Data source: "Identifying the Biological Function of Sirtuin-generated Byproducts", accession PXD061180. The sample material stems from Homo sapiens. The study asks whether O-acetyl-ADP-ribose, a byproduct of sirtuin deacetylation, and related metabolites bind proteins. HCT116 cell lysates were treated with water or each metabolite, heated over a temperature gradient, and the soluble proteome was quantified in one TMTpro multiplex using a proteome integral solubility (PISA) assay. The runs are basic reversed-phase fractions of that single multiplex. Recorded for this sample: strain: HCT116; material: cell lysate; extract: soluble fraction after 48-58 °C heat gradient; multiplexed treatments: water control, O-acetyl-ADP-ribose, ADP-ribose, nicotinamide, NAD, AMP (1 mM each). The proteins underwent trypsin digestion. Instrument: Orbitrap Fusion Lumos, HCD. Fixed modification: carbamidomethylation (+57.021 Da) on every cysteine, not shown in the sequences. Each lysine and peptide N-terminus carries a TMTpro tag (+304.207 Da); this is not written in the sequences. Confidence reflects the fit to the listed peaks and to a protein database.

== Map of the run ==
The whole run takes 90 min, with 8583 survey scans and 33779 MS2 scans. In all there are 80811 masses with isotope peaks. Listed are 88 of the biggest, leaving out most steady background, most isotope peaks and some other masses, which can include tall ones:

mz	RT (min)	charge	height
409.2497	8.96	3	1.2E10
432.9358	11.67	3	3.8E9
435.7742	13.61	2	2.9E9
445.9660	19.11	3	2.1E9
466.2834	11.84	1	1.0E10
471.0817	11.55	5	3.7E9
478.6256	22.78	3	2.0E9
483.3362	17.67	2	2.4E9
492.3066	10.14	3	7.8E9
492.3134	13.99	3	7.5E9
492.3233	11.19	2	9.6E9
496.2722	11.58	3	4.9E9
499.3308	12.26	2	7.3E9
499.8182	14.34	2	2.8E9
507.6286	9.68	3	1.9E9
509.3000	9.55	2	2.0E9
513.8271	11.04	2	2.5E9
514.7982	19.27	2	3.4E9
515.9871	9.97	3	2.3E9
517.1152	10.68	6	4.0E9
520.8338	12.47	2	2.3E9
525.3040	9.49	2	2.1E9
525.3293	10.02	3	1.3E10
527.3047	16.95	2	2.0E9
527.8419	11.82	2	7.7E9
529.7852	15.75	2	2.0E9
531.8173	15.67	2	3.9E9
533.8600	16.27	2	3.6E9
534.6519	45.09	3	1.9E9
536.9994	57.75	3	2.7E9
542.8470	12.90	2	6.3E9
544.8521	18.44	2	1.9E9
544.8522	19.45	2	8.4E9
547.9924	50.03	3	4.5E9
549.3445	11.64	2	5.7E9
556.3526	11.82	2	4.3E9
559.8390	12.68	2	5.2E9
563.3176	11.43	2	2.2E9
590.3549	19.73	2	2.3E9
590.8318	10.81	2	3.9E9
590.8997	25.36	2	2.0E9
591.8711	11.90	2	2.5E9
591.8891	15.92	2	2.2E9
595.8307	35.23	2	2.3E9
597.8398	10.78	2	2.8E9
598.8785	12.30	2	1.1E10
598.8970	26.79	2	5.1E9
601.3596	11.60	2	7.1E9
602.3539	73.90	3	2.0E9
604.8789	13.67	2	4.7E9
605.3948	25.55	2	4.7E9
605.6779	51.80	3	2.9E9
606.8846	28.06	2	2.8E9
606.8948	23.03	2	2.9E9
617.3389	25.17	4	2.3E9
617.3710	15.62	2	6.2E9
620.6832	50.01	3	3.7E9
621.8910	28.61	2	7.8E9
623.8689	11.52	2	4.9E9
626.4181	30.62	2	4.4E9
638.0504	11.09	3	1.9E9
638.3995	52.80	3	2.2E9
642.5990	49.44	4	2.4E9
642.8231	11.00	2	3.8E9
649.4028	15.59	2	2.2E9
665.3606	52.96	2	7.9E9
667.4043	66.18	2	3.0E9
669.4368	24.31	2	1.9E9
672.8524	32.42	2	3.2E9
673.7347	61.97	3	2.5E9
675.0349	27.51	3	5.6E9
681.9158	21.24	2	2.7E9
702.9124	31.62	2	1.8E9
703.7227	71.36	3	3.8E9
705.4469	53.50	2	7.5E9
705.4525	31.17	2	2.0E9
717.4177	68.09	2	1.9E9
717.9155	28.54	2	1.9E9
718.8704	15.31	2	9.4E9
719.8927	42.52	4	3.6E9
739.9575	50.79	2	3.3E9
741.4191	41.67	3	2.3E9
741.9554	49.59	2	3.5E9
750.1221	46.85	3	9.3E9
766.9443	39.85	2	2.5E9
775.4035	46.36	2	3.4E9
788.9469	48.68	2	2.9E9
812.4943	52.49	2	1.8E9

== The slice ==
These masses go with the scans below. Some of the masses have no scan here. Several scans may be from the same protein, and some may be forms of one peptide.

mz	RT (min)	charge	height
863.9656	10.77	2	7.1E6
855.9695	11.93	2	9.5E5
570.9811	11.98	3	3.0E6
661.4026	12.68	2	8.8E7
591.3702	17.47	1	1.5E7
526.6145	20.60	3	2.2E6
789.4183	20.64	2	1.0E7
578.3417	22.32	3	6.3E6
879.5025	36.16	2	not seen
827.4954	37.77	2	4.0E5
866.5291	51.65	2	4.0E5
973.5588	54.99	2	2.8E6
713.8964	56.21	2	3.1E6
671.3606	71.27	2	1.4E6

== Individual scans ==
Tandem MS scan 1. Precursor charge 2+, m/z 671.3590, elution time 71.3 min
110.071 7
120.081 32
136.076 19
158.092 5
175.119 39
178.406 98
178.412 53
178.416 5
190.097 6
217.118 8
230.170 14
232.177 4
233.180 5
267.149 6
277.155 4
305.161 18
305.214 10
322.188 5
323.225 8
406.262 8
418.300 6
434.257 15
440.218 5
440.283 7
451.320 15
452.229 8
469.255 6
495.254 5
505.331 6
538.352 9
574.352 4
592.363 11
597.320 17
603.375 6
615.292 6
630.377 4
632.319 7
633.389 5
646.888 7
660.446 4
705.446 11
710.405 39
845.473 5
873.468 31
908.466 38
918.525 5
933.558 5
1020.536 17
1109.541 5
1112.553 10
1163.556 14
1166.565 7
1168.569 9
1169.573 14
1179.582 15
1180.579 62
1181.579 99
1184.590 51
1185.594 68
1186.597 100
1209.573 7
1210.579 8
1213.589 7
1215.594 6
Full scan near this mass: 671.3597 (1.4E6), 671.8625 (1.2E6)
Labelled peaks: 175.119 -> y1 +R, 322.188 -> y2 +F, 469.255 -> y3 +F, 632.319 -> y4 +Y, 908.466 -> y6 +YL, 434.257 -> b1 +E, 597.320 -> b2 +Y, 710.405 -> b3 +L, 873.468 -> b4 +Y, 1020.536 -> b5 +F, 158.092 -> y1-NH3, 305.161 -> y2-NH3, 452.229 -> y3-NH3, 615.292 -> y4-NH3, 406.262 -> a1, 845.473 -> a4, 440.218 -> int(YLY), 120.081 -> imm F, 136.076 -> imm Y, 305.214 -> tag ion
Top candidate: EYLYFFR (firm)

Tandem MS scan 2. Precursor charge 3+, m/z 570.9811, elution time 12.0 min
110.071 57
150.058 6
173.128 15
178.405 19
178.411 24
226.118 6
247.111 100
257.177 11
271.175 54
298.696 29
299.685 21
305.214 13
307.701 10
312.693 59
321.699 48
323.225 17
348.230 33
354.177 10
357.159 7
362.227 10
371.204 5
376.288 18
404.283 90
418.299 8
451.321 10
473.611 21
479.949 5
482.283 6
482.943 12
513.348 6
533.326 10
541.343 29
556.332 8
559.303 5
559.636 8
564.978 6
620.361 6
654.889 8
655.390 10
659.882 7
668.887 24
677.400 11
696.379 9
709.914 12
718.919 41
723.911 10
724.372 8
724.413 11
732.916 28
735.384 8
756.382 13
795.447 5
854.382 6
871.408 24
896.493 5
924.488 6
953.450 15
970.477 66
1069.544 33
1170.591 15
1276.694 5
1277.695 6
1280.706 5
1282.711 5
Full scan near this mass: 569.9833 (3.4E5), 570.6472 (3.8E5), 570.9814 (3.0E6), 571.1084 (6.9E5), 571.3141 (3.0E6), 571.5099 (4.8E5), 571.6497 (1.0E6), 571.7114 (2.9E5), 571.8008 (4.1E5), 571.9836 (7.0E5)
Labelled peaks: 150.058 -> y1 +M, 247.111 -> y2 +P, 756.382 -> y6, 871.408 -> y7 +D, 970.477 -> y8 +V, 1069.544 -> y9 +V, 1170.591 -> y10 +T, 404.283 -> b1 +V, 541.343 -> b2 +H, 271.175 -> b2++, 321.699 -> b3++ +T, 556.332 -> b7++, 668.887 -> b9++ +PQ, 732.916 -> b10++ +Q, 357.159 -> y3-H2O, 854.382 -> y7-NH3, 953.450 -> y8-NH3, 312.693 -> b3-H2O++, 362.227 -> b4-H2O++, 659.882 -> b9-H2O++, 723.911 -> b10-H2O++, 376.288 -> a1, 513.348 -> a2, 564.978 -> precursor-H2O+++, 226.118 -> int(PQ), 354.177 -> int(PQQ), 371.204 -> int(VDR), 110.071 -> imm H, 305.214 -> tag ion, 724.413 -> b10-H2O++ M+1
Top candidate: VHTVVDRPQQPM (firm)

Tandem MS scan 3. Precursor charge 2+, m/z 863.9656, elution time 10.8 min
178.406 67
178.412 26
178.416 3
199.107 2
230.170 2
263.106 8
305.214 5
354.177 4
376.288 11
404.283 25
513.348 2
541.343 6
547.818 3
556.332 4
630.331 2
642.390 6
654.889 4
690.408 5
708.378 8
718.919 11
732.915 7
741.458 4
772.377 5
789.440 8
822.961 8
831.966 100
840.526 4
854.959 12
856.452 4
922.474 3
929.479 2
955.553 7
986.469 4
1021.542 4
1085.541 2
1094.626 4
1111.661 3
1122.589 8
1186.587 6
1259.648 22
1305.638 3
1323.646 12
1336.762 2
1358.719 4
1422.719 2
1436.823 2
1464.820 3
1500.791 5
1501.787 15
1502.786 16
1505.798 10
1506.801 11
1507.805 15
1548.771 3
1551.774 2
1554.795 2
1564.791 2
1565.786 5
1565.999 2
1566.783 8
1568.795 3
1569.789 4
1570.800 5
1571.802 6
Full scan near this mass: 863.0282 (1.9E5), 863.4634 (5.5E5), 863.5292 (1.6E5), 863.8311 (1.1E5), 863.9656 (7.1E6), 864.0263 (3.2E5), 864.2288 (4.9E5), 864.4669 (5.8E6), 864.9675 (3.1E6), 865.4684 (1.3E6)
Relative to scan 2, this peptide measures about 16.00 Da heavier. The peaks in common include scan 2's b1, b2, b7++ and b10++. Shifted by that mass: scan 2's y2 to 263.106, y6 to 772.377, y8 to 986.469, y9 to 1085.541, y10 to 1186.587.
Labelled peaks: 263.106 -> y2 +P(ox)M, 772.377 -> y6, 986.469 -> y8 +VD, 1085.541 -> y9 +V, 1186.587 -> y10 +T, 1323.646 -> y11 +H, 404.283 -> b1 +V, 541.343 -> b2 +H, 642.390 -> b3 +T, 741.458 -> b4 +V, 840.526 -> b5 +V, 955.553 -> b6 +D, 1111.661 -> b7 +R, 556.332 -> b7++, 1336.762 -> b9 +PQ, 1464.820 -> b10 +Q, 732.915 -> b10++, 789.440 -> b11++ +P(ox), 1305.638 -> y11-H2O, 1094.626 -> b7-NH3, 547.818 -> b7-NH3++, 376.288 -> a1, 513.348 -> a2, 1436.823 -> a10, 854.959 -> precursor-H2O++, 354.177 -> int(PQQ), 305.214 -> tag ion
Top candidate: VHTVVDRPQQP(ox)M (good); else VHTVVDRPQQPM(ox) (speculative)
The doubt is over which residue is modified.

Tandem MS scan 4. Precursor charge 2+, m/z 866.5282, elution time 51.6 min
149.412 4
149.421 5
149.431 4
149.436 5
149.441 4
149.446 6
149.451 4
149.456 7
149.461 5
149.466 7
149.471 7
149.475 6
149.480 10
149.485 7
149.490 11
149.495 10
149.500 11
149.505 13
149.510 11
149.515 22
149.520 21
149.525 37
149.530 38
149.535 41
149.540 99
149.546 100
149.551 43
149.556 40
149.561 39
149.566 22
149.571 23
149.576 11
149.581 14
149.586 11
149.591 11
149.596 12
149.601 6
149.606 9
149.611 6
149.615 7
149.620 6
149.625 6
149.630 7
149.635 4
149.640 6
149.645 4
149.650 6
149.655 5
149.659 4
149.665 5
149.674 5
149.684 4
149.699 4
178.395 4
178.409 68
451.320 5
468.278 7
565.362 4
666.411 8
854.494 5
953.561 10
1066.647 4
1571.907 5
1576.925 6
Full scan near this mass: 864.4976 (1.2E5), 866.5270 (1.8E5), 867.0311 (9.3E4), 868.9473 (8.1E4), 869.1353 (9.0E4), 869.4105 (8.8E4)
Labelled peaks: 451.320 -> y1 +K, 565.362 -> y2 +N, 666.411 -> y3 +T, 468.278 -> b1 +Y, 854.494 -> b5, 953.561 -> b6 +V, 1066.647 -> b7 +I
Top candidate: YLTTAVITNK (good)

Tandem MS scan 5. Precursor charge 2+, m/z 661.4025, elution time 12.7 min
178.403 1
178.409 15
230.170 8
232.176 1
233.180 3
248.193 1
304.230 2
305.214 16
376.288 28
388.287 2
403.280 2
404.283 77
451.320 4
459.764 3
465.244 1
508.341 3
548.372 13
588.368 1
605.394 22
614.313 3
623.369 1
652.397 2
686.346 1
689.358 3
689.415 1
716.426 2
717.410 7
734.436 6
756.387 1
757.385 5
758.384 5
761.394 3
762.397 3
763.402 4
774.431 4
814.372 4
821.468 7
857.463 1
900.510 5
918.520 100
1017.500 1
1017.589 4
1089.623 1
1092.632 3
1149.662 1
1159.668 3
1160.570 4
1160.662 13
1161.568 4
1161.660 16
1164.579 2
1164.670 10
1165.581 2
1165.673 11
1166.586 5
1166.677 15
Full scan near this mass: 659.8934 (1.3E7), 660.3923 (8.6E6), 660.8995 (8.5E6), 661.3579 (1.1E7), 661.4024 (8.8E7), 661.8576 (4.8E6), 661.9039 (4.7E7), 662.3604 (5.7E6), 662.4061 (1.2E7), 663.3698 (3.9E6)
Labelled peaks: 451.320 -> y1 +K, 548.372 -> y2 +P, 605.394 -> y3 +G, 734.436 -> y4 +E, 821.468 -> y5 +S, 918.520 -> y6 +P, 459.764 -> y6++, 404.283 -> b1 +V, 588.368 -> b3 +PS, 717.410 -> b4 +E, 774.431 -> b5 +G, 716.426 -> y4-H2O, 900.510 -> y6-H2O, 376.288 -> a1, 689.415 -> a4, 652.397 -> precursor-H2O++, 305.214 -> tag ion
Top candidate: VPSEGPK (firm)

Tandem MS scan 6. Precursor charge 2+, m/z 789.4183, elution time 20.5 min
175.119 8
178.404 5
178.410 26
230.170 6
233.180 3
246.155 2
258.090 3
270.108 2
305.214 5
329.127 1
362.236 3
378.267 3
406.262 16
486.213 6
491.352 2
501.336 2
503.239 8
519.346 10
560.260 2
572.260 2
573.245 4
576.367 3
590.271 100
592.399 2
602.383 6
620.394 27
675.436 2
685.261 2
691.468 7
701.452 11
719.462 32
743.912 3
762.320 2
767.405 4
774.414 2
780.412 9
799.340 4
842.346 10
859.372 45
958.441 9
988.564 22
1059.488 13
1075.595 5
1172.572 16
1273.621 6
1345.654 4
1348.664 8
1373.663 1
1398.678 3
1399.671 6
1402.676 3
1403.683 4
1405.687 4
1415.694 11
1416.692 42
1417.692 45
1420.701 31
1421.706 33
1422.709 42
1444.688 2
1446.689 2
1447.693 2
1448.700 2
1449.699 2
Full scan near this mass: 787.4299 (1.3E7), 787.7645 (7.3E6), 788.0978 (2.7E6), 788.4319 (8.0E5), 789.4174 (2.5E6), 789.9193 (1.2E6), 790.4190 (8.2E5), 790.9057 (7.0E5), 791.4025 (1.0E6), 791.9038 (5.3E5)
Labelled peaks: 175.119 -> y1 +R, 246.155 -> y2 +A, 503.239 -> y4 +PC, 590.271 -> y5 +S, 762.320 -> y7 +GD, 859.372 -> y8 +P, 958.441 -> y9 +V, 1059.488 -> y10 +T, 1172.572 -> y11 +L, 406.262 -> b1 +T, 519.346 -> b2 +L, 620.394 -> b3 +T, 719.462 -> b4 +V, 988.564 -> b7 +PGD, 1075.595 -> b8 +S, 486.213 -> y4-NH3, 572.260 -> y5-H2O, 573.245 -> y5-NH3, 842.346 -> y8-NH3, 501.336 -> b2-H2O, 602.383 -> b3-H2O, 701.452 -> b4-H2O, 378.267 -> a1, 491.352 -> a2, 592.399 -> a3, 691.468 -> a4, 780.412 -> precursor-H2O++, 258.090 -> int(PC), 270.108 -> int(PGD), 329.127 -> int(PCA), 305.214 -> tag ion
Top candidate: TLTVPGDSPCAR (firm)

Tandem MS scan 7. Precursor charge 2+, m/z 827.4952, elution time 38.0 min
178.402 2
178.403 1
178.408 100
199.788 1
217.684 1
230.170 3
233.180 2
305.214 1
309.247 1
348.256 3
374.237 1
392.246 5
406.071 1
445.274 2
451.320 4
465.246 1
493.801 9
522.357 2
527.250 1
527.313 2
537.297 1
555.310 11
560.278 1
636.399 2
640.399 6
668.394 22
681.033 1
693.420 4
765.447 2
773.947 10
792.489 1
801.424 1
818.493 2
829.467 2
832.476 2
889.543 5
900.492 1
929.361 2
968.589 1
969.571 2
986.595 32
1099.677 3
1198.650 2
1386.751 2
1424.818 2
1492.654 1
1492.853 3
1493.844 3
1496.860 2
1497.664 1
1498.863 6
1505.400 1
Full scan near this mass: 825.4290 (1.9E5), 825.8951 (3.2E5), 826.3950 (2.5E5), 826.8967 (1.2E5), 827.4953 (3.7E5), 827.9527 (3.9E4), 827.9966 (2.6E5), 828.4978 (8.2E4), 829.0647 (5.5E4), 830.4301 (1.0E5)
Labelled peaks: 451.320 -> y1 +K, 522.357 -> y2 +A, 636.399 -> y3 +N, 693.420 -> y4 +G, 792.489 -> y5 +V, 889.543 -> y6 +P, 445.274 -> y6++, 986.595 -> y7 +P, 493.801 -> y7++, 1099.677 -> y8 +L, 392.246 -> b1 +S, 555.310 -> b2 +Y, 668.394 -> b3 +L, 765.447 -> b4 +P, 969.571 -> y7-NH3, 537.297 -> b2-H2O, 527.313 -> a2, 640.399 -> a3, 818.493 -> precursor-H2O++, 465.246 -> int(PPVGN), 305.214 -> tag ion
Top candidate: SYLPPVGNAK (firm)

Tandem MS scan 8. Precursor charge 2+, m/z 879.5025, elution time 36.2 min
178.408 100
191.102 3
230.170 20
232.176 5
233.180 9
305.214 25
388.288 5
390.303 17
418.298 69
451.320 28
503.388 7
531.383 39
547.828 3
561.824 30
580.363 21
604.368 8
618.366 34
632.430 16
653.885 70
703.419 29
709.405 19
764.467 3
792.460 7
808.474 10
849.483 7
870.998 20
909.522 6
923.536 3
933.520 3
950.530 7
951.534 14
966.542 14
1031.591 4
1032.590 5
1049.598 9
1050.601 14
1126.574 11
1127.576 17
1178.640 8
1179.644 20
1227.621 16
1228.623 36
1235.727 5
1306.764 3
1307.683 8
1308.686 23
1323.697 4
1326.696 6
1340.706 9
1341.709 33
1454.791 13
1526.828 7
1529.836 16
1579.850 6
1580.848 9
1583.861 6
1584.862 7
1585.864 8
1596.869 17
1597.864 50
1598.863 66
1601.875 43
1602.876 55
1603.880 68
Labelled peaks: 451.320 -> y1 +K, 580.363 -> y2 +E, 709.405 -> y3 +E, 808.474 -> y4 +V, 909.522 -> y5 +T, 966.542 -> y6 +G, 1126.574 -> y7 +C, 1227.621 -> y8 +T, 1340.706 -> y9 +I, 418.298 -> b1 +L, 531.383 -> b2 +I, 632.430 -> b3 +T, 792.460 -> b4 +C, 849.483 -> b5 +G, 950.530 -> b6 +T, 1049.598 -> b7 +V, 1178.640 -> b8 +E, 1307.683 -> b9 +E, 1031.591 -> b7-H2O, 390.303 -> a1, 503.388 -> a2, 764.467 -> a4, 305.214 -> tag ion, 1032.590 -> b7-H2O M+1
Top candidate: LITCGTVEEK (firm)

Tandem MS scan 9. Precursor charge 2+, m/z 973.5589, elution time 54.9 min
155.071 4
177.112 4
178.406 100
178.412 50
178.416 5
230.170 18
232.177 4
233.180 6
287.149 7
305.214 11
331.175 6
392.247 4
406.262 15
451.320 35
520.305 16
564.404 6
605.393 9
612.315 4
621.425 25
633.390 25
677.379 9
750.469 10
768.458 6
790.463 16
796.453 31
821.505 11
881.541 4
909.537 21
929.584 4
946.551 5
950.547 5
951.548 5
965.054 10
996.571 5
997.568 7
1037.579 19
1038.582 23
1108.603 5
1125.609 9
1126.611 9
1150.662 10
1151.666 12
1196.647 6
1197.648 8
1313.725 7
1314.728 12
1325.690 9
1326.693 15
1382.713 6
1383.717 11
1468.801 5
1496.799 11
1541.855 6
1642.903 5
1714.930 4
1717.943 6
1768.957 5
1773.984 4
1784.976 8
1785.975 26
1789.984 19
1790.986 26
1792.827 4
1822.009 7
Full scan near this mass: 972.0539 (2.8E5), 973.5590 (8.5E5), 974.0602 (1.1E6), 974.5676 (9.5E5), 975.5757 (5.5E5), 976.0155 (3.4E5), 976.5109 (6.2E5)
Labelled peaks: 451.320 -> y1 +K, 564.404 -> y2 +L, 621.425 -> y3 +G, 750.469 -> y4 +E, 821.505 -> y5 +A, 950.547 -> y6 +E, 1037.579 -> y7 +S, 1150.662 -> y8 +I, 1313.725 -> y9 +Y, 406.262 -> b1 +T, 520.305 -> b2 +N, 633.390 -> b3 +L, 796.453 -> b4 +Y, 909.537 -> b5 +I, 996.571 -> b6 +S, 1125.609 -> b7 +E, 1196.647 -> b8 +A, 1325.690 -> b9 +E, 1382.713 -> b10 +G, 605.393 -> a3, 768.458 -> a4, 881.541 -> a5, 965.054 -> precursor-NH3++, 305.214 -> tag ion, 951.548 -> y6 M+1, 1038.582 -> y7 M+1, 1126.611 -> b7 M+1, 1151.666 -> y8 M+1, 1197.648 -> b8 M+1
Top candidate: TNLYISEAEGLK (firm)

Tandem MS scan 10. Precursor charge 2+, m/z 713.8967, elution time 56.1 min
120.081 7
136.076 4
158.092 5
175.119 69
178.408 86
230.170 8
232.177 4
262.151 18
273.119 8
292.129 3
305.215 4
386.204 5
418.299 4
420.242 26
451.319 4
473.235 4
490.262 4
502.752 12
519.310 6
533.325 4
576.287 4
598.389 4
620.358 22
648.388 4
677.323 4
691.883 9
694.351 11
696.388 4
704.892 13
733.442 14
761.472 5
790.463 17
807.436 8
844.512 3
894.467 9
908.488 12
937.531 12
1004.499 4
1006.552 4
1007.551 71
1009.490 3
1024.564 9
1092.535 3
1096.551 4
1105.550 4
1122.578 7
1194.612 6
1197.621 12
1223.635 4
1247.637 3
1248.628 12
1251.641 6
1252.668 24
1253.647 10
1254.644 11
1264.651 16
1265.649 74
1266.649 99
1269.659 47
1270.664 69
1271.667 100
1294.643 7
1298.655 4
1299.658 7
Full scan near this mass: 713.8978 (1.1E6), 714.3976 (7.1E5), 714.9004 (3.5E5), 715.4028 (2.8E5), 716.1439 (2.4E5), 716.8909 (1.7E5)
Labelled peaks: 175.119 -> y1 +R, 490.262 -> y4 +SLD, 694.351 -> y6 +GF, 807.436 -> y7 +I, 908.488 -> y8 +T, 1007.551 -> y9 +V, 420.242 -> b1 +D, 519.310 -> b2 +V, 620.358 -> b3 +T, 733.442 -> b4 +I, 790.463 -> b5 +G, 937.531 -> b6 +F, 1024.564 -> b7 +S, 1252.668 -> b9 +LD, 158.092 -> y1-NH3, 273.119 -> y2-NH3, 386.204 -> y3-NH3, 473.235 -> y4-NH3, 677.323 -> y6-NH3, 1006.552 -> b7-H2O, 704.892 -> precursor-H2O++, 292.129 -> int(GFS), 120.081 -> imm F, 305.215 -> tag ion
Top candidate: DVTIGFSLDR (firm)

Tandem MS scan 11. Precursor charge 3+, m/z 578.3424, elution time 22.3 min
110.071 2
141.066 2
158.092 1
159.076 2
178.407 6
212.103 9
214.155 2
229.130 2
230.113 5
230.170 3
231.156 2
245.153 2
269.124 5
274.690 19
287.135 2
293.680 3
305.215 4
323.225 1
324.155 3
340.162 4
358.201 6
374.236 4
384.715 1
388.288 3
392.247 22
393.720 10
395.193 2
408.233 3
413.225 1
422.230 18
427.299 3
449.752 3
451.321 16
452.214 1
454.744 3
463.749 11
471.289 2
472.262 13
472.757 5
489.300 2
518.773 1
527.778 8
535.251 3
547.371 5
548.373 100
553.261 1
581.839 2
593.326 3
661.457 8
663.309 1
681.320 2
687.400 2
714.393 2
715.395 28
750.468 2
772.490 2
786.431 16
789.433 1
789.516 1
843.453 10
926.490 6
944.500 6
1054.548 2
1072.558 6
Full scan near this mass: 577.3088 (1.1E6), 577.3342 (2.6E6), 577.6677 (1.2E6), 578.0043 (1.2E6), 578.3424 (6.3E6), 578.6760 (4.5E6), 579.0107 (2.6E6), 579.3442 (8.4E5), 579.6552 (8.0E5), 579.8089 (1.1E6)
Labelled peaks: 451.321 -> y1 +K, 548.373 -> y2 +P, 274.690 -> y2++, 661.457 -> y3 +L, 789.516 -> y4 +Q, 392.247 -> b1 +S, 489.300 -> b2 +P, 715.395 -> b4 +PE, 786.431 -> b5 +A, 843.453 -> b6 +G, 944.500 -> b7 +T, 1072.558 -> b8 +Q, 772.490 -> y4-NH3, 471.289 -> b2-H2O, 926.490 -> b7-H2O, 1054.548 -> b8-H2O, 687.400 -> a4, 141.066 -> int(GT-H2O), 159.076 -> int(GT), 212.103 -> int(TQ-H2O), 230.113 -> int(TQ), 269.124 -> int(GTQ-H2O), 287.135 -> int(GTQ), 324.155 -> int(PPE), 395.193 -> int(PPEA), 452.214 -> int(PPEAG), 553.261 -> int(PPEAGT), 305.215 -> tag ion
Top candidate: SPPEAGTQLPK (firm)

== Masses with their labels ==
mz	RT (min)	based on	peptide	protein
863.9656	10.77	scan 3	VHTVVDRPQQP(ox)M (site uncertain)	BAG3
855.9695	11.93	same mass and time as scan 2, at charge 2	VHTVVDRPQQPM	BAG3
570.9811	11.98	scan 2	VHTVVDRPQQPM	BAG3
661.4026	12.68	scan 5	VPSEGPK	BAG3
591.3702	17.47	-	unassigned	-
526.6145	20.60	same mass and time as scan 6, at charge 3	TLTVPGDSPCAR	RABEPK
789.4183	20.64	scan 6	TLTVPGDSPCAR	RABEPK
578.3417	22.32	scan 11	SPPEAGTQLPK	GPR107
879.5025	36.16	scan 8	LITCGTVEEK	ERCC6L
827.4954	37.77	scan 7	SYLPPVGNAK	RABEPK
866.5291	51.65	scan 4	YLTTAVITNK	EIF3E
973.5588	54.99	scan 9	TNLYISEAEGLK	SORL1
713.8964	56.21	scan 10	DVTIGFSLDR	GPR107
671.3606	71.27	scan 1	EYLYFFR	EIF3E

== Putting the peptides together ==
- Scans 1 and 4: 2 peptides of Eukaryotic translation initiation factor 3 subunit E (EIF3E, P60228). These scans cover residues 149-155 and 256-265 of its 445 residues.
- Scans 2, 3 and 5: 2 peptides of BAG family molecular chaperone regulator 3 (BAG3, O95817). These scans cover residues 54-60 and 295-306 of its 575 residues.
- Scans 6 and 7: 2 peptides of Rab9 effector protein with kelch motifs (RABEPK, Q7Z6M1). These scans cover residues 20-31 and 37-46 of its 372 residues.
- Scans 10 and 11: 2 peptides of Protein GPR107 (GPR107, Q5VW38). These scans cover residues 83-92 and 134-144 of its 600 residues.